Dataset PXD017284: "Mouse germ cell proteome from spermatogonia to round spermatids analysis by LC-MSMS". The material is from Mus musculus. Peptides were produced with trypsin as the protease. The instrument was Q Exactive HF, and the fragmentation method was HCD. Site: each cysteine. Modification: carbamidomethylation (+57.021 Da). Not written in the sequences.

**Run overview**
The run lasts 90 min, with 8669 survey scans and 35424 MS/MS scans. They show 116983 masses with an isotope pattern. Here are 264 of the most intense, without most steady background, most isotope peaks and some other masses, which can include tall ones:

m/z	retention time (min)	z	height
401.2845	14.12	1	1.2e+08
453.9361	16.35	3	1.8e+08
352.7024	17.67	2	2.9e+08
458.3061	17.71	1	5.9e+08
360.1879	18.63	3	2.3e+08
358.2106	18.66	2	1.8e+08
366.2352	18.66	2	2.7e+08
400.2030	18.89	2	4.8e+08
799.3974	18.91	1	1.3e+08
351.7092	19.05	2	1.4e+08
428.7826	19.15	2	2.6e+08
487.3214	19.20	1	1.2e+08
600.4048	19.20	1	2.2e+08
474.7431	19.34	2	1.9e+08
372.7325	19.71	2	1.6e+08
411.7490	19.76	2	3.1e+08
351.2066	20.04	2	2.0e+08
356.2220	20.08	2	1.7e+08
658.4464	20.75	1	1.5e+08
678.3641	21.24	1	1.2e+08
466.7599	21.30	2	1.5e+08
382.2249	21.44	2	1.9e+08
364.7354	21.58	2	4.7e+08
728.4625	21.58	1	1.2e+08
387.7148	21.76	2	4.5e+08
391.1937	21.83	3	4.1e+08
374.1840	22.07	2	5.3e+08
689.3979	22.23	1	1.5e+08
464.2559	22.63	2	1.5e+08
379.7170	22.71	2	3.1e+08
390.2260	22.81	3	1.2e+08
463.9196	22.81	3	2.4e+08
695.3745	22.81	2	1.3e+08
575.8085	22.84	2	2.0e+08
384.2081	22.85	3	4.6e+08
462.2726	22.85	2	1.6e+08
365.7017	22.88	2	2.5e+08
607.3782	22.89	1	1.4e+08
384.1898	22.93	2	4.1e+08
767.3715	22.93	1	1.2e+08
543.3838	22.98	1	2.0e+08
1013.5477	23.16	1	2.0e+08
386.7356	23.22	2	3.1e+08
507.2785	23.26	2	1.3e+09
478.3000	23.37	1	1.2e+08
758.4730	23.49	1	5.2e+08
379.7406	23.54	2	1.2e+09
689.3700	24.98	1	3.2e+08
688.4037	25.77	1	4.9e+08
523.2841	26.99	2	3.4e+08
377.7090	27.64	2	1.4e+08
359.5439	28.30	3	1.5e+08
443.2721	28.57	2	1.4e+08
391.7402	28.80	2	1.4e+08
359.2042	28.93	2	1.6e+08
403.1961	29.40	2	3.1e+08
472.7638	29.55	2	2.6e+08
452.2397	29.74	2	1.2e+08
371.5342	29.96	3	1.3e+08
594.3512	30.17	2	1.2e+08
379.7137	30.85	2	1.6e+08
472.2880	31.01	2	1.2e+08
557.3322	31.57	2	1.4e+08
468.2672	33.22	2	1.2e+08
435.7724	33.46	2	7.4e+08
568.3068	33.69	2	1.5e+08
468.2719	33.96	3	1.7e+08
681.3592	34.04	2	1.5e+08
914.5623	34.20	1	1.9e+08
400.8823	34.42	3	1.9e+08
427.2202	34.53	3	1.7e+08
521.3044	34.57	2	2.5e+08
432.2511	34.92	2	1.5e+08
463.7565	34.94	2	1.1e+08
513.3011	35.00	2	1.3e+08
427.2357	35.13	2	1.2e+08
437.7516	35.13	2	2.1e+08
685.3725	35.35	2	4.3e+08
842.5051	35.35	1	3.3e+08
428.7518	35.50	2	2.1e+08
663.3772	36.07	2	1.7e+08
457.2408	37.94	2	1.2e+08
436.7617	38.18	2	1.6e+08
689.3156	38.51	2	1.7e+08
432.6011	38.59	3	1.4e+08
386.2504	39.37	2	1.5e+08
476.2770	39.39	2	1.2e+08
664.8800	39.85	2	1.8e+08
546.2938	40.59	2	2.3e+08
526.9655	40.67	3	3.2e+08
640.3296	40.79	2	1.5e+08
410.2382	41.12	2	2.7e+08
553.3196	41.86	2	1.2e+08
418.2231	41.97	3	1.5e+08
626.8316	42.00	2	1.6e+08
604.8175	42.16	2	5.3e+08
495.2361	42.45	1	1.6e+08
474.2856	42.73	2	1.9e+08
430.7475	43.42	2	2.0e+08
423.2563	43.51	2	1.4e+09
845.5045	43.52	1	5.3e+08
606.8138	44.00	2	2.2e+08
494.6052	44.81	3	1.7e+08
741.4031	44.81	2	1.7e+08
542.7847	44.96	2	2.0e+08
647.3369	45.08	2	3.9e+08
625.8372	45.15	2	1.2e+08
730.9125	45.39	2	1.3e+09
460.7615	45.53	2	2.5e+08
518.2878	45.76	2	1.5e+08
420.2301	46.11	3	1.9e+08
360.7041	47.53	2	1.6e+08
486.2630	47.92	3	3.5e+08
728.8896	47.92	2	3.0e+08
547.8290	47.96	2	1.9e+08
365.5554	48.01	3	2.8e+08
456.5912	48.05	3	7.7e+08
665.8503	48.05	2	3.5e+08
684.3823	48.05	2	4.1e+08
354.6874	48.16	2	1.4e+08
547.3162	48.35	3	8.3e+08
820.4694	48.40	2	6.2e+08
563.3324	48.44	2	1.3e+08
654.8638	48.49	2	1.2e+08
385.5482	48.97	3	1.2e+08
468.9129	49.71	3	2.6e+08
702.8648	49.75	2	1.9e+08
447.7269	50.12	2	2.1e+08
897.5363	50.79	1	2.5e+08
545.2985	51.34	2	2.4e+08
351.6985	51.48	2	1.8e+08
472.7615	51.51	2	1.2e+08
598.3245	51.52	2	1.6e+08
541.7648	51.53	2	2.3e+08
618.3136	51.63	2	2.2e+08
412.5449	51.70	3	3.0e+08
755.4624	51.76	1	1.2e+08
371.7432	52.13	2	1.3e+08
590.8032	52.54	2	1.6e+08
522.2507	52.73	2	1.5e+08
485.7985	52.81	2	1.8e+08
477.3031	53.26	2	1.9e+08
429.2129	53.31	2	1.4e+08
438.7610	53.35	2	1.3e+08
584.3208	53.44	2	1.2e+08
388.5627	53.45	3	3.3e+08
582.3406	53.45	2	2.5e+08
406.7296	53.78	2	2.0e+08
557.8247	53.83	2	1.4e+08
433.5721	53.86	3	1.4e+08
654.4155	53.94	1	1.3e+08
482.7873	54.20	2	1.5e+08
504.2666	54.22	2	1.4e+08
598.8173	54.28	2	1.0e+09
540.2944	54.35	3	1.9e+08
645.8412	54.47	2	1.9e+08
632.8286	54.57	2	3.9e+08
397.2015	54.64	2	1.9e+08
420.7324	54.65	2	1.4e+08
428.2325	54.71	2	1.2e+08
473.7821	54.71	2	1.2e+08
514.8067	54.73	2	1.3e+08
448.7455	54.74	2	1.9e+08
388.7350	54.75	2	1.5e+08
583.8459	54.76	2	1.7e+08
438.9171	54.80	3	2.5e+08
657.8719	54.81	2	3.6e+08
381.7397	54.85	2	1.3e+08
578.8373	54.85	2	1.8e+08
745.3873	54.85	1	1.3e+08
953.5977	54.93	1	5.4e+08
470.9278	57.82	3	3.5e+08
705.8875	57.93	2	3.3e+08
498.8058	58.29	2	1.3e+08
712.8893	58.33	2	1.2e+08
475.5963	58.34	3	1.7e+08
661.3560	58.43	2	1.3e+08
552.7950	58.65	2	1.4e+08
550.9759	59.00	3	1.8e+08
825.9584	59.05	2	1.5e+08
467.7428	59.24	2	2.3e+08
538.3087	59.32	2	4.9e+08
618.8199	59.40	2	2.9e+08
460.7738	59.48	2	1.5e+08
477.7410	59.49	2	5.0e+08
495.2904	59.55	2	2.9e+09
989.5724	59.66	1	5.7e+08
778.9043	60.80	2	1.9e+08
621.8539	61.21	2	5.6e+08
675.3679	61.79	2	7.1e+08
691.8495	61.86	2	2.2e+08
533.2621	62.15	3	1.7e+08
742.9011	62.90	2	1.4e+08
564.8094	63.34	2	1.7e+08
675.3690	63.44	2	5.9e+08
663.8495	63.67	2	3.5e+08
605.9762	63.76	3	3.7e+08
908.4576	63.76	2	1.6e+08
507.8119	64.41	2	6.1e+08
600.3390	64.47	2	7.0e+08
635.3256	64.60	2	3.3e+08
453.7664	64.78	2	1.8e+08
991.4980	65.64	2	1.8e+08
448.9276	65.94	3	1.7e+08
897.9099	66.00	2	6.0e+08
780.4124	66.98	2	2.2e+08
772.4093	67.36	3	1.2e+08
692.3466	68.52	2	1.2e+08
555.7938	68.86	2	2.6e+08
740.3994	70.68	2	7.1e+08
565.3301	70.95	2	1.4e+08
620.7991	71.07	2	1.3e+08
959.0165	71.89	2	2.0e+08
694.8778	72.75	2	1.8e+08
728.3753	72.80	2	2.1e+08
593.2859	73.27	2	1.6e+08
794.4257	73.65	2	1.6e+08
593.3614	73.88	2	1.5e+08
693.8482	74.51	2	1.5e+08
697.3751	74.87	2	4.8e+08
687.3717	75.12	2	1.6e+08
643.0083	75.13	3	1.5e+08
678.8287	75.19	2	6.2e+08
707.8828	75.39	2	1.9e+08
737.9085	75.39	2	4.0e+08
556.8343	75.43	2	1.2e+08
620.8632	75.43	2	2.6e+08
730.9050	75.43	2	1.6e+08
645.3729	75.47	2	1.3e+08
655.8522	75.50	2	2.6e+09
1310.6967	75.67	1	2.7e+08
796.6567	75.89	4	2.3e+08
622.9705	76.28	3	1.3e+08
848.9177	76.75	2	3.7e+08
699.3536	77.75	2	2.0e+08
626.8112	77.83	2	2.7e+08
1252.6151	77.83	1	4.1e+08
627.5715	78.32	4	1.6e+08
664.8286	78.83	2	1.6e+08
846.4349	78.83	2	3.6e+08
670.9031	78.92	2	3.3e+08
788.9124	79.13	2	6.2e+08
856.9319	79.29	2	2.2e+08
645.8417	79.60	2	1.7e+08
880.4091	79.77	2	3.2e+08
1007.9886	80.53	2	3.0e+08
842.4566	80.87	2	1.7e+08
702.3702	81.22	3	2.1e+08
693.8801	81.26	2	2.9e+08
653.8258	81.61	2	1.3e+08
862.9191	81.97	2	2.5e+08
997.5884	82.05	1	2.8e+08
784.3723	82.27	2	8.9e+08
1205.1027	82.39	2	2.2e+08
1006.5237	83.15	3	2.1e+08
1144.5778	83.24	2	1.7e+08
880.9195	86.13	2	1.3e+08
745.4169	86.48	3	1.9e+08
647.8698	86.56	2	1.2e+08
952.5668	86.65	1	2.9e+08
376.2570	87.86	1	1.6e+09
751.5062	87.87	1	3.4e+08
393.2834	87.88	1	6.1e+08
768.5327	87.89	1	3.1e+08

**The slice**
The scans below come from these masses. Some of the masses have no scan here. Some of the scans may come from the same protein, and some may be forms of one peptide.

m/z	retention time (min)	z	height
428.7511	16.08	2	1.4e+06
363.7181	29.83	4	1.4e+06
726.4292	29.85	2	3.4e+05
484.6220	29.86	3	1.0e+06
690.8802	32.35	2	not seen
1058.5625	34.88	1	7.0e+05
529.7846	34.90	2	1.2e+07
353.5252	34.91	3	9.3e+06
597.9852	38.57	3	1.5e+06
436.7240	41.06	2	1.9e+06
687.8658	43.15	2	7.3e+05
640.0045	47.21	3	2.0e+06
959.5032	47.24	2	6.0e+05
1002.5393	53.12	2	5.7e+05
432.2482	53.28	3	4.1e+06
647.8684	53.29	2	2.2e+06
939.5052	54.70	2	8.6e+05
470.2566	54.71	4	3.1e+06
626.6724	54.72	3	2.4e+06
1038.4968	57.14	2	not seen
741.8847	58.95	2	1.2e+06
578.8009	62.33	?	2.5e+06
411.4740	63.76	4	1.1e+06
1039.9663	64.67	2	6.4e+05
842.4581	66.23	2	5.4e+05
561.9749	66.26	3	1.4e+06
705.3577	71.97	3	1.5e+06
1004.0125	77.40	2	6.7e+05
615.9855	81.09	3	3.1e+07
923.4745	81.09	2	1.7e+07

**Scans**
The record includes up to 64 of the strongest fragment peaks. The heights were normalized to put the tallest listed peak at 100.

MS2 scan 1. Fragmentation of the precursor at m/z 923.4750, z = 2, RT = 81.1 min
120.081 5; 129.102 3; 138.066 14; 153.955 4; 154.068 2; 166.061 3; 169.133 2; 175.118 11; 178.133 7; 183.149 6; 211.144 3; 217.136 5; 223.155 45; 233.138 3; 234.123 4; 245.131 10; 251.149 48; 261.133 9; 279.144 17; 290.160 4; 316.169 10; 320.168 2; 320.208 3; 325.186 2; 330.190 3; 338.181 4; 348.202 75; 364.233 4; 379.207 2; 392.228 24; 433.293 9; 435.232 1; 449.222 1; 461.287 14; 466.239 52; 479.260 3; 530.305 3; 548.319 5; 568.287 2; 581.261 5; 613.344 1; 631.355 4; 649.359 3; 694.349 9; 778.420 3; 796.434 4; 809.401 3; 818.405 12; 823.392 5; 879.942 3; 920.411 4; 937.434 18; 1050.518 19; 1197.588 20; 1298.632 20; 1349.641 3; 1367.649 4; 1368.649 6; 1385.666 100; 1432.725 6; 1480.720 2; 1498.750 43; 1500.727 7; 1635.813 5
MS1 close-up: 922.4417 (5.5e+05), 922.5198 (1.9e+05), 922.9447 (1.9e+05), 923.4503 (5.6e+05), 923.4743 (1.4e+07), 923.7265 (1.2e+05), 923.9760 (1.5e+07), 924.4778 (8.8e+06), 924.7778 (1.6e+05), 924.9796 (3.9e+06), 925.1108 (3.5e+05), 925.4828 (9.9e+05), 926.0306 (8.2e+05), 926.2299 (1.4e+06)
Proposed sequence: PLHISTFINELDSGFR
Reliability: 99%
Not ruled out: none found
From: Translin (Tsn, Q62348)
Marked peaks:
m/z 120.08: Imm-F
m/z 175.12: y1+
m/z 183.15: a2+
m/z 211.14: b2+
m/z 223.16: internal-LH-CO
m/z 251.15: internal-LH
m/z 320.17: internal-HIS-H2O
m/z 320.21: a3+
m/z 330.19: b3-H2O+
m/z 338.18: internal-HIS
m/z 348.20: b3+
m/z 364.23: internal-LHI
m/z 379.21: y3+
m/z 433.29: a4+
m/z 461.29: b4+
m/z 466.24: y4+
m/z 530.31: b5-H2O+
m/z 548.32: b5+
m/z 568.29: b10-NH3++
m/z 581.26: y5+
m/z 631.36: b6-H2O+
m/z 649.36: b6+
m/z 694.35: y6+
m/z 778.42: b7-H2O+
m/z 796.43: b7+
m/z 809.40: y14-H2O++
m/z 818.41: y14++
m/z 823.39: y7+
m/z 920.41: y8-NH3+
m/z 937.43: y8+
m/z 1050.52: y9+
m/z 1197.59: y10+
m/z 1298.63: y11+
m/z 1367.65: y12-H2O+
m/z 1368.65: y12-NH3+
m/z 1385.67: y12+
m/z 1498.75: y13+
m/z 1635.81: y14+

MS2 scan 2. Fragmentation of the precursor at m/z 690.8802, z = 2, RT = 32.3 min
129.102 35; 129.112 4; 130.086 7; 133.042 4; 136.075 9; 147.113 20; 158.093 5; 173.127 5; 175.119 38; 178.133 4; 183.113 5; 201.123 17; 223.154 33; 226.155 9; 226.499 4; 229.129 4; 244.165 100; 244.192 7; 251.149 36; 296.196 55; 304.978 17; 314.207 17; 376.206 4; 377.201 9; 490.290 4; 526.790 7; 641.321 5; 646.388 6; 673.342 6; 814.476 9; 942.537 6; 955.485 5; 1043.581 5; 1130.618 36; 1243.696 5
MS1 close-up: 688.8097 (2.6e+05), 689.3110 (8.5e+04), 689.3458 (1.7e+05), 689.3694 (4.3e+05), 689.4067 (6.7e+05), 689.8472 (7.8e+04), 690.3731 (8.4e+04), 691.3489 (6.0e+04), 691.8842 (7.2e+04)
Proposed sequence: HLSTGAPGVVSVTR
Reliability: 90%
Not ruled out: none found
From: Oxysterol-binding protein-related protein 10 (Osbpl10, S4R1M9)
Marked peaks:
m/z 129.11: Imm-R
m/z 158.09: y1-NH3+
m/z 175.12: y1+
m/z 223.15: a2+
m/z 251.15: b2+
m/z 814.48: y8+
m/z 942.54: y10+
m/z 1043.58: y11+
m/z 1130.62: y12+
m/z 1243.70: y13+

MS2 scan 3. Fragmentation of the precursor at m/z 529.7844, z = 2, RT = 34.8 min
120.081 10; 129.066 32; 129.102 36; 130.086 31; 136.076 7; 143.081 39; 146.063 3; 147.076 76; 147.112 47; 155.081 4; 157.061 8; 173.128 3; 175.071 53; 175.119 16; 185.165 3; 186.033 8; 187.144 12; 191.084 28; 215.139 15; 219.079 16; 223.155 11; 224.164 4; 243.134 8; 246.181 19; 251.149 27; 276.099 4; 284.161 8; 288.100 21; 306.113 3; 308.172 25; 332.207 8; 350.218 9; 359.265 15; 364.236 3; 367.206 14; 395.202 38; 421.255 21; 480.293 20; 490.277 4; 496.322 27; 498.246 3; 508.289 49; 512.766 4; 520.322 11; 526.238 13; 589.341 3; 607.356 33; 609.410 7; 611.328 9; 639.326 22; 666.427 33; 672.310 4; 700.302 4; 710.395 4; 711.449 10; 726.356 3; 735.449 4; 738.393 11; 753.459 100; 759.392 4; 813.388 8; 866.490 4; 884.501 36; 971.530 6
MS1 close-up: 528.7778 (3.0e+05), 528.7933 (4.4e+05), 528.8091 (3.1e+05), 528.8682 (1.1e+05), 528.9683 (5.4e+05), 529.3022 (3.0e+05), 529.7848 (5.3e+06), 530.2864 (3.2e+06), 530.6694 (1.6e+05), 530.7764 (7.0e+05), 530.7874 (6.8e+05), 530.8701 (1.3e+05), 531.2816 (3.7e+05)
Proposed sequence: SSMSGLHLVK
Reliability: 99%
Not ruled out: none found
From: Acetyl-CoA carboxylase 1 (Acaca, Q5SWU9)
Marked peaks:
m/z 129.10: y1-H2O+
m/z 130.09: y1-NH3+
m/z 147.08: a2+
m/z 147.11: y1+
m/z 157.06: b2-H2O+
m/z 175.07: b2+
m/z 191.08: internal-SM-CO
m/z 219.08: internal-SM
m/z 223.16: internal-LH-CO
m/z 246.18: y2+
m/z 251.15: internal-LH
m/z 276.10: internal-MSG
m/z 288.10: b3-H2O+
m/z 306.11: b3+
m/z 308.17: internal-GLH
m/z 350.22: internal-HLV
m/z 359.27: y3+
m/z 364.24: internal-LHL
m/z 395.20: internal-SGLH
m/z 421.26: internal-GLHL
m/z 496.32: y4+
m/z 609.41: y5+
m/z 666.43: y6+
m/z 672.31: a7+
m/z 700.30: b7+
m/z 735.45: y7-H2O+
m/z 753.46: y7+
m/z 813.39: b8+
m/z 866.49: y8-H2O+
m/z 884.50: y8+
m/z 971.53: y9+

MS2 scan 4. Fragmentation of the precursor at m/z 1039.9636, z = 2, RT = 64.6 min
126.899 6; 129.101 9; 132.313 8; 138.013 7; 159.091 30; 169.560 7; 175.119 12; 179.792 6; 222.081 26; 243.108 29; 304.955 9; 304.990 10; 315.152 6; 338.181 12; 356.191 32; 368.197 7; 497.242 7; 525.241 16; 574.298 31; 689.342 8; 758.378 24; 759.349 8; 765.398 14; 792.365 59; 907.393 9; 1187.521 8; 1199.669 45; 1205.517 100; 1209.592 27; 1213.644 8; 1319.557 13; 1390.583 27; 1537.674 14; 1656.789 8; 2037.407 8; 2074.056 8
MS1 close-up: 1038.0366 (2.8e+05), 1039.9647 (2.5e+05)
Proposed sequence: QNLWFANPGGSN(+0.98)SMPSQSR
Reliability: 99%
Not ruled out: none found
From: Protein Smaug homolog 2 (Samd4b, Q80XS6)
Marked peaks:
m/z 159.09: Imm-W
m/z 175.12: y1+
m/z 243.11: b2+
m/z 338.18: b3-H2O+
m/z 356.19: b3+
m/z 525.24: b4-NH3+
m/z 574.30: y5+
m/z 689.34: b5+
m/z 792.37: y7+
m/z 907.39: y8+
m/z 1187.52: y12-H2O+
m/z 1205.52: y12+
m/z 1319.56: y13+
m/z 1390.58: y14+
m/z 1537.67: y15+

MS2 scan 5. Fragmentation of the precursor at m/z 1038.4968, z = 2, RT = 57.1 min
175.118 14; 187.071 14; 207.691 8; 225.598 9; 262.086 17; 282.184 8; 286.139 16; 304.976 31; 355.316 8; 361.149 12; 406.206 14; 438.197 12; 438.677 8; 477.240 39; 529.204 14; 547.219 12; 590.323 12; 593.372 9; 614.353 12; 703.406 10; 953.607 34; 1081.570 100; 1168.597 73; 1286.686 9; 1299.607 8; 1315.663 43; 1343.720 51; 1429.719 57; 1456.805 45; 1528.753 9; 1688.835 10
Proposed sequence: DAVTCVNFSPSGHLLASGSR picked at isotope +1
Reliability: 99%
Not ruled out: none found
From: POC1 centriolar protein homolog A (Poc1a, Q8JZX3)
Marked peaks:
m/z 175.12: y1+
m/z 187.07: b2+
m/z 262.09: internal-TC
m/z 286.14: b3+
m/z 406.21: y4+
m/z 477.24: y5+
m/z 529.20: b5-H2O+
m/z 547.22: b5+
m/z 590.32: y6+
m/z 703.41: y7+
m/z 1081.57: y11+
m/z 1168.60: y12+
m/z 1315.66: y13+
m/z 1429.72: y14+

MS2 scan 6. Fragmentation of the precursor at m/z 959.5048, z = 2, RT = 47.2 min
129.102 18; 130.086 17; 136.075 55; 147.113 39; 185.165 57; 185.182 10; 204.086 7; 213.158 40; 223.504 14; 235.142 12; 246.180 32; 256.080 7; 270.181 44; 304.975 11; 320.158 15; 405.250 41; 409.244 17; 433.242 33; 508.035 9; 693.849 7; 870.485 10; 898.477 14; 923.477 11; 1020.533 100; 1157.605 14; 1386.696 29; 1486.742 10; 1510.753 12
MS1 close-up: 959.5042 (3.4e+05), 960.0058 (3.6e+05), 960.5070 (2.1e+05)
Proposed sequence: IVGYVGTAHPGEASGIYVK
Reliability: 99%
Not ruled out: none found
From: InaD-like protein (Patj, Q63ZW7)
Marked peaks:
m/z 129.10: y1-H2O+
m/z 130.09: y1-NH3+
m/z 136.08: Imm-Y
m/z 147.11: y1+
m/z 185.17: a2+
m/z 213.16: b2+
m/z 246.18: y2+
m/z 270.18: b3+
m/z 320.16: internal-VGY
m/z 405.25: a4+
m/z 409.24: y3+
m/z 433.24: b4+
m/z 693.85: y14++
m/z 870.49: a9+
m/z 898.48: b9+
m/z 923.48: y9+
m/z 1020.53: y10+
m/z 1157.61: y11+
m/z 1386.70: y14+

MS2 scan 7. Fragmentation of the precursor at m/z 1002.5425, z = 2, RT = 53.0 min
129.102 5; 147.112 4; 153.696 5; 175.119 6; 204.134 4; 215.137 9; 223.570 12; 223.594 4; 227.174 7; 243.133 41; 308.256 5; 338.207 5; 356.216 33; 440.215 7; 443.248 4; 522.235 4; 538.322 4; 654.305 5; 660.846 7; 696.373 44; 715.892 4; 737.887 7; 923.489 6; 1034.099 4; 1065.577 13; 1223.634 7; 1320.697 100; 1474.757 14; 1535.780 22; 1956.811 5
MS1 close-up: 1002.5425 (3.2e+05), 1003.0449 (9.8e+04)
Proposed sequence: ELLLSQPGTAANIPSHVTR
Reliability: 99%
Not ruled out: none found
From: Synaptosomal-associated protein 47 (Snap47, Q8R570)
Marked peaks:
m/z 175.12: y1+
m/z 215.14: a2+
m/z 227.17: internal-LL
m/z 243.13: b2+
m/z 338.21: b3-H2O+
m/z 356.22: b3+
m/z 538.32: b5-H2O+
m/z 660.85: y13++
m/z 696.37: y6+
m/z 715.89: y14-H2O++
m/z 923.49: y8+
m/z 1065.58: y10+
m/z 1223.63: y12+
m/z 1320.70: y13+
m/z 1474.76: b15-H2O+
m/z 1535.78: y15+

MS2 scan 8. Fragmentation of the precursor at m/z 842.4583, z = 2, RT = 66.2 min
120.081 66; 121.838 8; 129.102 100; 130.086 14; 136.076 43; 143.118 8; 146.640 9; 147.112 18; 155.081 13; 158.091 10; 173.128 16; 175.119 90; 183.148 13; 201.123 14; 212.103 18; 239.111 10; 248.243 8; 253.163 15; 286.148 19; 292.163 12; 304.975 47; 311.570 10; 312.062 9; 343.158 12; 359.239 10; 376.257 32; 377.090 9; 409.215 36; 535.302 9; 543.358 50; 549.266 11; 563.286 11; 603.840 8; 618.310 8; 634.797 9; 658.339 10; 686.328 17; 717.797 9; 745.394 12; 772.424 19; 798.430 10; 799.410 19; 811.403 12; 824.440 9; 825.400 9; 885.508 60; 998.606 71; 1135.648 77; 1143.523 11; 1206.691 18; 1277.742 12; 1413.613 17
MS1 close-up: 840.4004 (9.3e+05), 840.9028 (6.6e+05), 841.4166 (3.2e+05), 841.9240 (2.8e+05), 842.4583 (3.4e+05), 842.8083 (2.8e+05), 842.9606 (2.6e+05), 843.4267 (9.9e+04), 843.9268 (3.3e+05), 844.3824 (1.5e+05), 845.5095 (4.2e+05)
Proposed sequence: YKDAAHLLNDALAIR
Reliability: 95%
Not ruled out: none found
From: Kinesin light chain 2 (Klc2, O88448)
Marked peaks:
m/z 136.08: Imm-Y
m/z 158.09: y1-NH3+
m/z 175.12: y1+
m/z 292.16: b2+
m/z 343.16: internal-LND
m/z 359.24: y3+
m/z 543.36: y5+
m/z 549.27: b5+
m/z 603.84: y11++
m/z 686.33: b6+
m/z 772.42: y7+
m/z 799.41: b7+
m/z 885.51: y8+
m/z 998.61: y9+
m/z 1135.65: y10+
m/z 1206.69: y11+
m/z 1277.74: y12+

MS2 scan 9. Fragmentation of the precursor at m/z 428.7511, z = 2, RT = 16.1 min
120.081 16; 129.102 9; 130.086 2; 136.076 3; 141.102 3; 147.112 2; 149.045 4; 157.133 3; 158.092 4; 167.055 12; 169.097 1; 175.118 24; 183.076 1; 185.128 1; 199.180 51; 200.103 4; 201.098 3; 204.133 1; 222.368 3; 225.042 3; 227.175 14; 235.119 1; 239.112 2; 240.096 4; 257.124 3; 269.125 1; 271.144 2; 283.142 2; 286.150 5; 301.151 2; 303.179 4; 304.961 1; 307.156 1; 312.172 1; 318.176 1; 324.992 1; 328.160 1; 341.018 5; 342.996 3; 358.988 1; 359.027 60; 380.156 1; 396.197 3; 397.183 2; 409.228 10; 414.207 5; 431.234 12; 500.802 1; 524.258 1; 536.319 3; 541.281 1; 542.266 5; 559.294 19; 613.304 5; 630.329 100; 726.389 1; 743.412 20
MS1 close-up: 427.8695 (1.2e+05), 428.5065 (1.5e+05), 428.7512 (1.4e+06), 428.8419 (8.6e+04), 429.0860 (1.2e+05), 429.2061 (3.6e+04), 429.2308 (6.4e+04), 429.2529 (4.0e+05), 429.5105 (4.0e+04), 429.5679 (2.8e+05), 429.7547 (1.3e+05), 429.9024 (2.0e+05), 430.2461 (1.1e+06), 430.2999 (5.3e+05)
Proposed sequence: LLAQQQR
Reliability: 99%
Not ruled out: none found
From: Trinucleotide repeat-containing gene 6A protein (Tnrc6a, Q3UHK8)
Marked peaks:
m/z 157.13: internal-LA-CO
m/z 158.09: y1-NH3+
m/z 175.12: y1+
m/z 185.13: internal-LA
m/z 199.18: a2+
m/z 200.10: internal-AQ
m/z 227.18: b2+
m/z 257.12: internal-QQ
m/z 286.15: y2-NH3+
m/z 303.18: y2+
m/z 307.16: y5-NH3++
m/z 328.16: internal-AQQ
m/z 414.21: y3-NH3+
m/z 431.23: y3+
m/z 536.32: b5-H2O+
m/z 541.28: y4-H2O+
m/z 542.27: y4-NH3+
m/z 559.29: y4+
m/z 613.30: y5-NH3+
m/z 630.33: y5+
m/z 726.39: y6-NH3+
m/z 743.41: y6+

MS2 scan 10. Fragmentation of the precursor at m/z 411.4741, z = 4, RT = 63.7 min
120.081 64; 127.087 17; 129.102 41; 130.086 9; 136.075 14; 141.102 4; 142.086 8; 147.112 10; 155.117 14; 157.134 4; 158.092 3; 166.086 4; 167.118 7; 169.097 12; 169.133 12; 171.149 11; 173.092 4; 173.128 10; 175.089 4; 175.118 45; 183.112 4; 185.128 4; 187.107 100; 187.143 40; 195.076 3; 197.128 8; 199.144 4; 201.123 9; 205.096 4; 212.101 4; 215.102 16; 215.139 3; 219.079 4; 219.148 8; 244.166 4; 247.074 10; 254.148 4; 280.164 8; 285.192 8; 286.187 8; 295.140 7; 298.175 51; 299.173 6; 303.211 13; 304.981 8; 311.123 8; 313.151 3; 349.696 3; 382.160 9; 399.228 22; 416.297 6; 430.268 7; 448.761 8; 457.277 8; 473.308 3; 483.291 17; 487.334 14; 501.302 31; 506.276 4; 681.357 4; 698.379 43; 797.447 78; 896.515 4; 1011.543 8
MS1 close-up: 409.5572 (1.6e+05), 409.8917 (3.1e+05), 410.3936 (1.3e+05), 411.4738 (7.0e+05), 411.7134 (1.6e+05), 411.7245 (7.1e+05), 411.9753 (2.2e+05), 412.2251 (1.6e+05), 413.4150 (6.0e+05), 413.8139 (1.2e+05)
Proposed sequence: no peptide assigned

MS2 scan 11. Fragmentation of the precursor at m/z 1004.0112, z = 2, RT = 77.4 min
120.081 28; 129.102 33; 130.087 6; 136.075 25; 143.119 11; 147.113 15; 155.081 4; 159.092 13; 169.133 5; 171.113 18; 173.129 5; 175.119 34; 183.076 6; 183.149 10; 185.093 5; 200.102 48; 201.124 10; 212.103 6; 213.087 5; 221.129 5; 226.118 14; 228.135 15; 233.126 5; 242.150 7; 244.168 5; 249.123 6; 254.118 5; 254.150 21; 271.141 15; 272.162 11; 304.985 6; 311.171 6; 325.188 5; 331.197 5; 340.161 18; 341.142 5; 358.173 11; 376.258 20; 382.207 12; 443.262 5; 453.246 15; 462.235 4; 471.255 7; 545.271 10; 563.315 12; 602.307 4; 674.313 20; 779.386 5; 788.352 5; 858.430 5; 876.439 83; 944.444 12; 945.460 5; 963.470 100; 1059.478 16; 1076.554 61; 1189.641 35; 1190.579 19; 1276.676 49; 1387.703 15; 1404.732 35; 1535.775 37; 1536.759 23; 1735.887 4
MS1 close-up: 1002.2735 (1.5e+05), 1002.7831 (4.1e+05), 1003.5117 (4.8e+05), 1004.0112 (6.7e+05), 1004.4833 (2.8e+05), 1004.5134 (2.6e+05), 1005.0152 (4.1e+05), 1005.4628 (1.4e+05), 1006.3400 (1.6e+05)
Proposed sequence: AQASLMQSLLSPSETSSLR picked at isotope +1
Reliability: 99%
Not ruled out: none found
From: FERM, RhoGEF and pleckstrin domain protein 2 (Farp2, D3Z4C0)
Marked peaks:
m/z 173.13: internal-SL-CO
m/z 175.12: y1+
m/z 183.08: b2-NH3+
m/z 185.09: internal-SP
m/z 200.10: b2+
m/z 201.12: internal-SL
m/z 254.12: b3-NH3+
m/z 254.15: internal-ASL-H2O
m/z 271.14: b3+
m/z 272.16: internal-ASL
m/z 340.16: b4-H2O+
m/z 341.14: b4-NH3+
m/z 358.17: b4+
m/z 443.26: a5+
m/z 453.25: b5-H2O+
m/z 471.26: b5+
m/z 563.32: y5+
m/z 779.39: y7+
m/z 858.43: y8-H2O+
m/z 876.44: y8+
m/z 945.46: y9-H2O+
m/z 963.47: y9+
m/z 1076.55: y10+
m/z 1189.64: y11+
m/z 1276.68: y12+
m/z 1387.70: y13-NH3+
m/z 1404.73: y13+
m/z 1535.78: y14+
m/z 1735.89: y16+

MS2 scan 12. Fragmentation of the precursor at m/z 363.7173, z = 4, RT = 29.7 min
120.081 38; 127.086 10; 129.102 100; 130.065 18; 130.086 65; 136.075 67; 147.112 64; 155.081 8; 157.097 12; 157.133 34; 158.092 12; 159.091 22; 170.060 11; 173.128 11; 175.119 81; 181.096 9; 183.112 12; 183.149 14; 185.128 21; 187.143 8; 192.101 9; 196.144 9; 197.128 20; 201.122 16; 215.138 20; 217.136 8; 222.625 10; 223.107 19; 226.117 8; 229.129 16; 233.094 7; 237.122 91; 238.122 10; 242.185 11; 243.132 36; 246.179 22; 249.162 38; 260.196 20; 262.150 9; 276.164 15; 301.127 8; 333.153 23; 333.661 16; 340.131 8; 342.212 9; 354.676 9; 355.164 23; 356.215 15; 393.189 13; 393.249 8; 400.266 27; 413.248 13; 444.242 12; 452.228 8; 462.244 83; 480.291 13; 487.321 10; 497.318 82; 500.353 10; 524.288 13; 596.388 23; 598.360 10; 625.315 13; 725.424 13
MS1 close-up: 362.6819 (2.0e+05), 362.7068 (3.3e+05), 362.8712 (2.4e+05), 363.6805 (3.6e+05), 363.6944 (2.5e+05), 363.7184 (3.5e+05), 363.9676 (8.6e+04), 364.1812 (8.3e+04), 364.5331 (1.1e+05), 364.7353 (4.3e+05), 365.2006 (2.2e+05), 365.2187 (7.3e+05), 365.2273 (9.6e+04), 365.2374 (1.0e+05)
Proposed sequence: LKSDVALEVPPKR
Reliability: 99%
Not ruled out: none found
From: Lymphocyte-specific helicase (Hells, Q60848)
Marked peaks:
m/z 158.09: y1-NH3+
m/z 175.12: y1+
m/z 222.63: b4++
m/z 242.19: b2+
m/z 249.16: y4++
m/z 400.27: y3+
m/z 444.24: b4+
m/z 480.29: y4-NH3+
m/z 497.32: y4+
m/z 596.39: y5+
m/z 725.42: y6+

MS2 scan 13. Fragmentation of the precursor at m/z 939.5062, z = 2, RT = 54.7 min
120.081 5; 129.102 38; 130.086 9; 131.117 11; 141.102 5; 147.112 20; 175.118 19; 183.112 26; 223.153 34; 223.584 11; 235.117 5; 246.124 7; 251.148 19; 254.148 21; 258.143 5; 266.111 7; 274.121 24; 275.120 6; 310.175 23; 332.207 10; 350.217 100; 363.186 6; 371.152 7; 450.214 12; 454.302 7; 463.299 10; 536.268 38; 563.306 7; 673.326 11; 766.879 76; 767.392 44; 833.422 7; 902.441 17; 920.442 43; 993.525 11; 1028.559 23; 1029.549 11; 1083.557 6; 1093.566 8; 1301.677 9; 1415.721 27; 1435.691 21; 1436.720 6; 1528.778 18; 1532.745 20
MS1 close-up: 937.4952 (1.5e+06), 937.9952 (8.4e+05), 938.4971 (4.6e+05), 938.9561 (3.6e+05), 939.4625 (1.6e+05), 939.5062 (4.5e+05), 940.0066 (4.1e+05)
Proposed sequence: LVHINTTALLEHPEYK
Reliability: 99%
Not ruled out: none found
From: FAST kinase domain-containing protein 4 (Tbrg4, Q91YM4)
Marked peaks:
m/z 129.10: y1-H2O+
m/z 130.09: y1-NH3+
m/z 147.11: y1+
m/z 310.18: y2+
m/z 332.21: b3-H2O+
m/z 350.22: b3+
m/z 463.30: b4+
m/z 536.27: y4+
m/z 673.33: y5+
m/z 833.42: y14++
m/z 1028.56: y8+
m/z 1301.68: y11+
m/z 1415.72: y12+
m/z 1528.78: y13+
Further peaks fit a co-eluting peptide: LCAPPMNTQTSLLSSEK (2+, m/z 938.96): b2+ 274.12, y3+ 363.19, y4+ 450.21, y10+ 1093.57, y14+ 1532.75

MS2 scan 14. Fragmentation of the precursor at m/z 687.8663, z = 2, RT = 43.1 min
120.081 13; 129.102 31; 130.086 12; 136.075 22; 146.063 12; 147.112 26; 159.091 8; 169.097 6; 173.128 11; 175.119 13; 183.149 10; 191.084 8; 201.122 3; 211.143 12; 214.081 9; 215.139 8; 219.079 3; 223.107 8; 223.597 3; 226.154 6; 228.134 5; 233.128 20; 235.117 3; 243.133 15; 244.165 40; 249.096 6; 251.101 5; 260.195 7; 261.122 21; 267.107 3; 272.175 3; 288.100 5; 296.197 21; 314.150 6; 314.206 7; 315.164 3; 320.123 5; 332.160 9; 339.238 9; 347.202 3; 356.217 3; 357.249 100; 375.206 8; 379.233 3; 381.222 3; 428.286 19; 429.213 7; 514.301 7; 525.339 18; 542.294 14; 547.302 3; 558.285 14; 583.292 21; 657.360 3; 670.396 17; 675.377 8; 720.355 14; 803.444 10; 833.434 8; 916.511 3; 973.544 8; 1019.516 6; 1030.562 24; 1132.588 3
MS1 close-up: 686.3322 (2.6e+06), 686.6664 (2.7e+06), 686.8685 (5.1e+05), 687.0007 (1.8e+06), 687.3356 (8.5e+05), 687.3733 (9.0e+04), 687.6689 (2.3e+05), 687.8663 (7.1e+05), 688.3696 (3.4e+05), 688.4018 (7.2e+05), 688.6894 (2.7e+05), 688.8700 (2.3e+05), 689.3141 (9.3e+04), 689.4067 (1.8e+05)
Proposed sequence: LEIWIHPSHSR
Reliability: 99%
Not ruled out: none found
From: Telomerase-binding protein EST1A (Smg6, P61406)
Marked peaks:
m/z 159.09: Imm-W
m/z 175.12: y1+
m/z 215.14: a2+
m/z 243.13: b2+
m/z 356.22: b3+
m/z 514.30: a4+
m/z 542.29: b4+
m/z 558.29: y9-NH3++
m/z 583.29: y5+
m/z 720.36: y6+
m/z 833.43: y7+
m/z 1019.52: y8+
m/z 1132.59: y9+

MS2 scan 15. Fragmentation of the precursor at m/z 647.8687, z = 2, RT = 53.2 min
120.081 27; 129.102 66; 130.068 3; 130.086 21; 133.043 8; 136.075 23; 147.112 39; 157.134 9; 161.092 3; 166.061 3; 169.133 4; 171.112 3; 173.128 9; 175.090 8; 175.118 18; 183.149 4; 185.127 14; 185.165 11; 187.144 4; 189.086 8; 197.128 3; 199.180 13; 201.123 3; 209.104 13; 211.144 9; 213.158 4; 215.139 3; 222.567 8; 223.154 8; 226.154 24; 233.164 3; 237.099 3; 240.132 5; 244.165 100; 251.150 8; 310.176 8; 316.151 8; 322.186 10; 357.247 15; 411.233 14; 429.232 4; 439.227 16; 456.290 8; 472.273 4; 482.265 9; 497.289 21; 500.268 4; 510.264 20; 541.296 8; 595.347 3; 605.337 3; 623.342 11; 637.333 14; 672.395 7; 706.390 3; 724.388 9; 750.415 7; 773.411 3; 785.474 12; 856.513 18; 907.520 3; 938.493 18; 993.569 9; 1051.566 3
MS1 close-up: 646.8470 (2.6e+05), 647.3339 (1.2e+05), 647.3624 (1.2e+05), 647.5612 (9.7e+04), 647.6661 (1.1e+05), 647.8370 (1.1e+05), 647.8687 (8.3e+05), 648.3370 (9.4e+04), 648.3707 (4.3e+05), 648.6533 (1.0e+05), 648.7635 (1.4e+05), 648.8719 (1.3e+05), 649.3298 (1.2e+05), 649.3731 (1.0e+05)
Proposed sequence: TSLHALTVDLPK
Reliability: 99%
Not ruled out: none found
From: FERM, RhoGEF and pleckstrin domain protein 2 (Farp2, D3Z4C0)
Marked peaks:
m/z 129.10: y1-H2O+
m/z 130.09: y1-NH3+
m/z 147.11: y1+
m/z 157.13: internal-AL-CO
m/z 161.09: a2+
m/z 173.13: internal-SL-CO
m/z 183.15: internal-LP-CO
m/z 185.13: internal-AL
m/z 187.14: internal-LT-CO
m/z 189.09: b2+
m/z 197.13: internal-LT-H2O
m/z 201.12: internal-SL
m/z 209.10: internal-HA
m/z 211.14: internal-LP
m/z 215.14: internal-LT
m/z 223.15: internal-LH-CO
m/z 226.15: y2-H2O+
m/z 244.17: y2+
m/z 251.15: internal-LH
m/z 316.15: internal-TVD
m/z 322.19: internal-LHA
m/z 357.25: y3+
m/z 411.23: a4+
m/z 429.23: internal-LTVD
m/z 439.23: b4+
m/z 472.27: y4+
m/z 497.29: y9++
m/z 510.26: b5+
m/z 605.34: b6-H2O+
m/z 623.34: b6+
m/z 672.40: y6+
m/z 706.39: b7-H2O+
m/z 724.39: b7+
m/z 785.47: y7+
m/z 856.51: y8+
m/z 938.49: b9+
m/z 993.57: y9+
m/z 1051.57: b10+

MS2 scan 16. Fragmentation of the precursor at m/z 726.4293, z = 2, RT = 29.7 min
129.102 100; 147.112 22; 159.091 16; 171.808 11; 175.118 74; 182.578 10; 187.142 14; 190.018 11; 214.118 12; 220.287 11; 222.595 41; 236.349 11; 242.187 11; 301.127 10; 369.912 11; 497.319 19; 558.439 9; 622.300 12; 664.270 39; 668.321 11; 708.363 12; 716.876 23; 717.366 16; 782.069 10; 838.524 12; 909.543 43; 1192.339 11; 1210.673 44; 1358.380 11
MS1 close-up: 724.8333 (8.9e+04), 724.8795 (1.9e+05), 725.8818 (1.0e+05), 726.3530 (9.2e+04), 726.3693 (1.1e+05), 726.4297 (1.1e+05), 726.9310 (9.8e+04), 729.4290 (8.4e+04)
The same neutral mass as scan 12, in a different charge state and at about the same time. Shared peaks include that scan's b2+, y1+ and y4+.
Proposed sequence: LKSDVALEVPPKR
Reliability: 90%
Not ruled out: none found
From: Lymphocyte-specific helicase (Hells, Q60848)
Marked peaks:
m/z 175.12: y1+
m/z 242.19: b2+
m/z 497.32: y4+
m/z 838.52: y7+
m/z 909.54: y8+
m/z 1210.67: y11+

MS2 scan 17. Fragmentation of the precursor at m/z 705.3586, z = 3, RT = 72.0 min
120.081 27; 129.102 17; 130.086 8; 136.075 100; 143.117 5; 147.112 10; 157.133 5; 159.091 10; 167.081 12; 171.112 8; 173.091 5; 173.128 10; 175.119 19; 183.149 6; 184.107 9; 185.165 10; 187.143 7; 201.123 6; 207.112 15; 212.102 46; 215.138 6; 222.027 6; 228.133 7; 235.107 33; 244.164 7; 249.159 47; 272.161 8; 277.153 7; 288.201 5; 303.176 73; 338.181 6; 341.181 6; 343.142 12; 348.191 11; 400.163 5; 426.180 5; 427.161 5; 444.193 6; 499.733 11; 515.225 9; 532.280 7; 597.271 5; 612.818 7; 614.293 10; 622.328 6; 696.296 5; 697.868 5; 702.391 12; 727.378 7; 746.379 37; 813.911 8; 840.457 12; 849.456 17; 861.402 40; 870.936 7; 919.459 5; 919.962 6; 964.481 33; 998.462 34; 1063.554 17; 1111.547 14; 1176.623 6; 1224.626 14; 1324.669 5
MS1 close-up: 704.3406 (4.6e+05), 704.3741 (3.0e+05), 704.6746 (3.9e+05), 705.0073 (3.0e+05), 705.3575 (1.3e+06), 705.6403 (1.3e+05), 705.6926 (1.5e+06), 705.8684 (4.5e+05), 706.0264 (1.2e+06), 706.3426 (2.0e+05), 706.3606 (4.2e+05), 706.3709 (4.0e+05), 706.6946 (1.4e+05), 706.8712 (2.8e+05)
Proposed sequence: LYPNMTAVLLHN(+0.98)SQLDQR
Reliability: 99%
Not ruled out: none found
From: Polyribonucleotide nucleotidyltransferase 1, mitochondrial (Pnpt1, Q8K1R3)
Marked peaks:
m/z 136.08: Imm-Y
m/z 143.12: internal-AV-CO
m/z 171.11: internal-AV
m/z 173.09: internal-TA
m/z 175.12: y1+
m/z 184.11: internal-PN-CO
m/z 212.10: internal-PN
m/z 249.16: a2+
m/z 272.16: internal-TAV
m/z 277.15: b2+
m/z 303.18: y2+
m/z 343.14: internal-PNM
m/z 444.19: internal-PNMT
m/z 499.73: y8++
m/z 515.23: internal-PNMTA
m/z 612.82: y10++
m/z 614.29: internal-PNMTAV
m/z 697.87: y12++
m/z 746.38: y6+
m/z 813.91: y14++
m/z 861.40: y7+
m/z 870.94: y15++
m/z 919.46: y16++
m/z 919.96: y16++ M+1
m/z 998.46: y8+
m/z 1111.55: y9+
m/z 1224.63: y10+

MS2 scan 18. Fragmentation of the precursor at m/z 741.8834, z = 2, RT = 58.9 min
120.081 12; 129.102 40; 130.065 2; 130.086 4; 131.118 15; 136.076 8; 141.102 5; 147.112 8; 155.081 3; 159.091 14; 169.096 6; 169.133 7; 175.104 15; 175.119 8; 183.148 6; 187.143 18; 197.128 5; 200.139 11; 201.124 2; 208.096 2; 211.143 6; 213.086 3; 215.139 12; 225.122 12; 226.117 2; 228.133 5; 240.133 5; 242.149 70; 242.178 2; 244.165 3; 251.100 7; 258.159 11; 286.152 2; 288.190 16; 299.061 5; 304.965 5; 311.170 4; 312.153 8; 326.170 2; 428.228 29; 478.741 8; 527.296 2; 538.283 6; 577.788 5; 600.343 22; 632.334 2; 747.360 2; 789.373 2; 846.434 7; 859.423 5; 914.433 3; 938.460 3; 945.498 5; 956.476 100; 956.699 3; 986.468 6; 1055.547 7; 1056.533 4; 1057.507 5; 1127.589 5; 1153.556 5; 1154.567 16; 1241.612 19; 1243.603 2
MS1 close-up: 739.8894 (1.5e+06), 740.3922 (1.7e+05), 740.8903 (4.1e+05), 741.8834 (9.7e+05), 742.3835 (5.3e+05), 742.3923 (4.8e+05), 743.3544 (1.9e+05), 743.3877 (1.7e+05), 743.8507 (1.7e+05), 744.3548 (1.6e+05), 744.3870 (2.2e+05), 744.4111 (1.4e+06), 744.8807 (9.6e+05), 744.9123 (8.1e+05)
Proposed sequence: LQWVPGSDGASPIR
Reliability: 90%
Not ruled out: none found
From: Protein sidekick-1 (Sdk1, Q3UH53)
Marked peaks:
m/z 155.08: internal-PG
m/z 159.09: Imm-W
m/z 169.13: internal-VP-CO
m/z 175.12: y1+
m/z 183.15: internal-PI-CO
m/z 197.13: internal-VP
m/z 211.14: internal-PI
m/z 225.12: b2-NH3+
m/z 242.15: b2+
m/z 258.16: internal-WV-CO
m/z 286.15: internal-WV
m/z 428.23: b3+
m/z 478.74: y10++
m/z 527.30: b4+
m/z 600.34: y6+
m/z 859.42: y9+
m/z 938.46: y10-H2O+
m/z 956.48: y10+
m/z 1055.55: y11+
m/z 1241.61: y12+

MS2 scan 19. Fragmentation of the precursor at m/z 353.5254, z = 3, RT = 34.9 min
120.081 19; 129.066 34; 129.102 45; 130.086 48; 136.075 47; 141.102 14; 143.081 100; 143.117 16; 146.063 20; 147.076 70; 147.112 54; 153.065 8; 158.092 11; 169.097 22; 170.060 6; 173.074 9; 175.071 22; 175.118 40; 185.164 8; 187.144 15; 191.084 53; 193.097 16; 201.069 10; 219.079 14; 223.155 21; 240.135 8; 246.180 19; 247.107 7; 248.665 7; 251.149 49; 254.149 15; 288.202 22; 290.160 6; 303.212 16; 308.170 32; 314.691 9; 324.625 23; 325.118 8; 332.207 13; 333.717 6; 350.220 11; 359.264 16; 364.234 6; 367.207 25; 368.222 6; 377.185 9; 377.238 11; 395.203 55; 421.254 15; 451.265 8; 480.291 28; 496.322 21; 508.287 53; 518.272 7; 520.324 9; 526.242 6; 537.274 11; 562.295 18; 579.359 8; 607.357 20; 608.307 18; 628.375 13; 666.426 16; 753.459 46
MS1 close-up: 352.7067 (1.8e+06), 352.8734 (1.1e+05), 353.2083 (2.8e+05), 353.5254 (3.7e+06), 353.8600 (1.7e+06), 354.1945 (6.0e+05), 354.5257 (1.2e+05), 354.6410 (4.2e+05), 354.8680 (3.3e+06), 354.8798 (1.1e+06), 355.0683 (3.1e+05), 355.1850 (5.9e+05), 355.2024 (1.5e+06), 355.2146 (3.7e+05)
The same neutral mass as scan 3, in a different charge state and at about the same time. The peaks in common include that scan's b2+, y1+, y2+, y3+, y4+, y6+ and y7+.
Proposed sequence: SSMSGLHLVK
Reliability: 99%
Not ruled out: none found
From: Acetyl-CoA carboxylase 1 (Acaca, Q5SWU9)
Marked peaks:
m/z 129.10: y1-H2O+
m/z 130.09: y1-NH3+
m/z 147.08: a2+
m/z 147.11: y1+
m/z 175.07: b2+
m/z 246.18: y2+
m/z 248.67: y4++
m/z 308.17: internal-GLH
m/z 333.72: y6++
m/z 350.22: internal-HLV
m/z 359.26: y3+
m/z 364.23: internal-LHL
m/z 377.24: y7++
m/z 395.20: internal-SGLH
m/z 421.25: internal-GLHL
m/z 496.32: y4+
m/z 666.43: y6+
m/z 753.46: y7+

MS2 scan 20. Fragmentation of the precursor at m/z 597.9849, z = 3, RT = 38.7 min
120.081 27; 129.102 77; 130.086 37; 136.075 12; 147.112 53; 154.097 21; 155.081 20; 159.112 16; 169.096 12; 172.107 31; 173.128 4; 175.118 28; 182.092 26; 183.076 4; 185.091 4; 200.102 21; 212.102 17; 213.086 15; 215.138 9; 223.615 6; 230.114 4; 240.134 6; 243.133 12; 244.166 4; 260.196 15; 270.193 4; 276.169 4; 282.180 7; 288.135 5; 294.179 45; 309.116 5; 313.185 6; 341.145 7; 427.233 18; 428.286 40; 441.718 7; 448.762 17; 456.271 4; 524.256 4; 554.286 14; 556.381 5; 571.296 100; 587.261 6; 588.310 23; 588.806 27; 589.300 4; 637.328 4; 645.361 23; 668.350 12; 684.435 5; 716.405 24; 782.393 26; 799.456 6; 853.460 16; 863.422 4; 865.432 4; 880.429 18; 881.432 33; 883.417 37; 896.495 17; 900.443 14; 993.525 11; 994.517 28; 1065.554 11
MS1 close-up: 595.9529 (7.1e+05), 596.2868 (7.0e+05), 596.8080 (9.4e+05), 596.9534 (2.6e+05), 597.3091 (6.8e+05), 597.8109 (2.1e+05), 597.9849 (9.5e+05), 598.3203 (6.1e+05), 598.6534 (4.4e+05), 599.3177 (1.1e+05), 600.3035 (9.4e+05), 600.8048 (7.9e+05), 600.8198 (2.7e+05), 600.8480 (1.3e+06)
Proposed sequence: RLWDPNNPDQKPALK
Reliability: 99%
Not ruled out: none found
From: Telomerase-binding protein EST1A (Smg6, P61406)
Marked peaks:
m/z 129.10: y1-H2O+
m/z 130.09: y1-NH3+
m/z 147.11: y1+
m/z 260.20: y2+
m/z 270.19: b2+
m/z 282.18: internal-PAL
m/z 341.15: internal-PDQ
m/z 428.29: y4+
m/z 448.76: y8++
m/z 456.27: b3+
m/z 554.29: y10-NH3++
m/z 556.38: y5+
m/z 571.30: b4+
m/z 637.33: internal-PDQKPA
m/z 668.35: b5+
m/z 684.44: y6+
m/z 782.39: b6+

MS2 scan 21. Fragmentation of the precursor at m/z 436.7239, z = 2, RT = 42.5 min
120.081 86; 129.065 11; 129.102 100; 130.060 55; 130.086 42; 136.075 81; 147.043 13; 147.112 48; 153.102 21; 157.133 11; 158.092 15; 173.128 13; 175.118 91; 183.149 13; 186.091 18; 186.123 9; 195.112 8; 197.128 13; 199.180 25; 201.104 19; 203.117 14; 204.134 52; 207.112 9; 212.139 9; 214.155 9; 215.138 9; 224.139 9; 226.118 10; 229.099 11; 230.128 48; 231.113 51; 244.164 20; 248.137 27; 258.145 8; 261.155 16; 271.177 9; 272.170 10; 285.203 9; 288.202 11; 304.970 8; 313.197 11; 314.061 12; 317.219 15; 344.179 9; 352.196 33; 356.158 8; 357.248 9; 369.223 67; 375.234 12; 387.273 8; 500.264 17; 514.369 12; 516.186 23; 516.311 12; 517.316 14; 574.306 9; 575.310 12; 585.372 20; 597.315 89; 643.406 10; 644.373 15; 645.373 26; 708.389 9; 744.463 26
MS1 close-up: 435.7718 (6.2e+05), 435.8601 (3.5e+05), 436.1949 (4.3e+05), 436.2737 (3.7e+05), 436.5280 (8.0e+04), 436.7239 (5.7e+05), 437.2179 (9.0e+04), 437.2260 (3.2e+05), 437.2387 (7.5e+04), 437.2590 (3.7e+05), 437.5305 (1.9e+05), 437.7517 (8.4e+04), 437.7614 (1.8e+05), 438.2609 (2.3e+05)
Proposed sequence: QFPMPPR
Reliability: 99%
Not ruled out: none found
From: Protein Smaug homolog 2 (Samd4b, Q80XS6)
Marked peaks:
m/z 120.08: Imm-F
m/z 158.09: y1-NH3+
m/z 175.12: y1+
m/z 248.14: a2+
m/z 272.17: y2+
m/z 352.20: y3-NH3+
m/z 356.16: b3-NH3+
m/z 369.22: y3+
m/z 500.26: y4+
m/z 597.32: y5+

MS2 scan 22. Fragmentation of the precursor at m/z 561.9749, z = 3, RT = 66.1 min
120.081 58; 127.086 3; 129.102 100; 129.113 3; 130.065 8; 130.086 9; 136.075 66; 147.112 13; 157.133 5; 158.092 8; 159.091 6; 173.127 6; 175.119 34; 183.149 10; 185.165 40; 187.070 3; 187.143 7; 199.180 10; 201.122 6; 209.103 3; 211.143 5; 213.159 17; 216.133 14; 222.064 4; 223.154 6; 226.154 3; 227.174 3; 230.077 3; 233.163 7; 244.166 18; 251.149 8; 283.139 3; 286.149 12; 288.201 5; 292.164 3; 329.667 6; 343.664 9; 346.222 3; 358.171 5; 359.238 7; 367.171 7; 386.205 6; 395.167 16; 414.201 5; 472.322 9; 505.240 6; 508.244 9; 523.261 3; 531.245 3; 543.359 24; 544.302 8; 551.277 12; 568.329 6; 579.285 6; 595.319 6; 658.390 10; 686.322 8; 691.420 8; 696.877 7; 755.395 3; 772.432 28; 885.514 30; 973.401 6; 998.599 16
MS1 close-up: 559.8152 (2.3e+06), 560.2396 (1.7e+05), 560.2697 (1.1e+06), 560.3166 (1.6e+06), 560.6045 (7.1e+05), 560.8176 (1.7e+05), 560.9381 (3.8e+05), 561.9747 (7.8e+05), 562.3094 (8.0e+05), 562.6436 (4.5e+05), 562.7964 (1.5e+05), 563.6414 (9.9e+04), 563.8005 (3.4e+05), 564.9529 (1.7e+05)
Same neutral mass as scan 8, in a different charge state and at about the same time. Shared peaks include scan 8's b2+, b6+, y1+, y3+, y5+, y7+, y8+ and y9+.
Proposed sequence: YKDAAHLLNDALAIR
Reliability: 99%
Not ruled out: none found
From: Kinesin light chain 2 (Klc2, O88448)
Marked peaks:
m/z 129.11: Imm-R
m/z 136.08: Imm-Y
m/z 158.09: y1-NH3+
m/z 175.12: y1+
m/z 288.20: y2+
m/z 292.16: b2+
m/z 343.66: b6++
m/z 359.24: y3+
m/z 395.17: internal-DAAH
m/z 472.32: y4+
m/z 531.25: b5-H2O+
m/z 543.36: y5+
m/z 568.33: y10++
m/z 658.39: y6+
m/z 686.32: b6+
m/z 696.88: y13++
m/z 755.40: b14++
m/z 772.43: y7+
m/z 885.51: y8+
m/z 998.60: y9+

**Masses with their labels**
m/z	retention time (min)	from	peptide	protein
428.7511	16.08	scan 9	LLAQQQR	Tnrc6a
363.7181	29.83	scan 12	LKSDVALEVPPKR	Hells
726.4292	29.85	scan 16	LKSDVALEVPPKR	Hells
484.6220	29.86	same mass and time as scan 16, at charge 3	LKSDVALEVPPKR	Hells
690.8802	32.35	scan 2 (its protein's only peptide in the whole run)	HLSTGAPGVVSVTR	Osbpl10 (rests on one peptide)
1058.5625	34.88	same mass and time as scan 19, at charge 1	SSMSGLHLVK	Acaca
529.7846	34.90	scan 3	SSMSGLHLVK	Acaca
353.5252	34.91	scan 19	SSMSGLHLVK	Acaca
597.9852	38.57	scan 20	RLWDPNNPDQKPALK	Smg6
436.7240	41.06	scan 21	QFPMPPR	Samd4b
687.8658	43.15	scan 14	LEIWIHPSHSR	Smg6
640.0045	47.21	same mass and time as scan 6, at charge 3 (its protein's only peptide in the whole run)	IVGYVGTAHPGEASGIYVK	Patj (rests on one peptide)
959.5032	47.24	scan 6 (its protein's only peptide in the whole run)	IVGYVGTAHPGEASGIYVK	Patj (rests on one peptide)
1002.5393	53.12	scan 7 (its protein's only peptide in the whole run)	ELLLSQPGTAANIPSHVTR	Snap47 (rests on one peptide)
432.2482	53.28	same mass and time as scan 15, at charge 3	TSLHALTVDLPK	Farp2
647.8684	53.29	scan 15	TSLHALTVDLPK	Farp2
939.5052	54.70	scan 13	LVHINTTALLEHPEYK	Tbrg4
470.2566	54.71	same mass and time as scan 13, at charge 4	LVHINTTALLEHPEYK	Tbrg4
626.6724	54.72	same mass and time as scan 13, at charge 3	LVHINTTALLEHPEYK	Tbrg4
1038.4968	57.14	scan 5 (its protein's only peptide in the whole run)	DAVTCVNFSPSGHLLASGSR picked at isotope +1	Poc1a (rests on one peptide)
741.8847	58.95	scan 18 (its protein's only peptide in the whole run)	LQWVPGSDGASPIR	Sdk1 (rests on one peptide)
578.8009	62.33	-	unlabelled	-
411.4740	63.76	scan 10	unlabelled	-
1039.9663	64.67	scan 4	QNLWFANPGGSN(+0.98)SMPSQSR	Samd4b
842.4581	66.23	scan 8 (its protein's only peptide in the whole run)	YKDAAHLLNDALAIR	Klc2 (rests on one peptide)
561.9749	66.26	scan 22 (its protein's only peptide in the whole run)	YKDAAHLLNDALAIR	Klc2 (rests on one peptide)
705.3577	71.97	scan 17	LYPNMTAVLLHN(+0.98)SQLDQR	Pnpt1
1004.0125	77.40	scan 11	AQASLMQSLLSPSETSSLR picked at isotope +1	Farp2
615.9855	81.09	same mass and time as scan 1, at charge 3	PLHISTFINELDSGFR	Tsn
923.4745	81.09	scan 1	PLHISTFINELDSGFR	Tsn

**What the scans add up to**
- Scans 4 and 21: 2 peptides of Protein Smaug homolog 2 (Samd4b, Q80XS6). These scans cover residues 568-574 and 609-627 of its 687 residues.
- Scans 11 and 15: 2 peptides of FERM, RhoGEF and pleckstrin domain protein 2 (Farp2, D3Z4C0). These scans cover residues 374-385 and 649-667 of its 795 residues.
- Scans 14 and 20: 2 peptides of Telomerase-binding protein EST1A (Smg6, P61406). These scans cover residues 453-467 and 852-862 of its 1418 residues.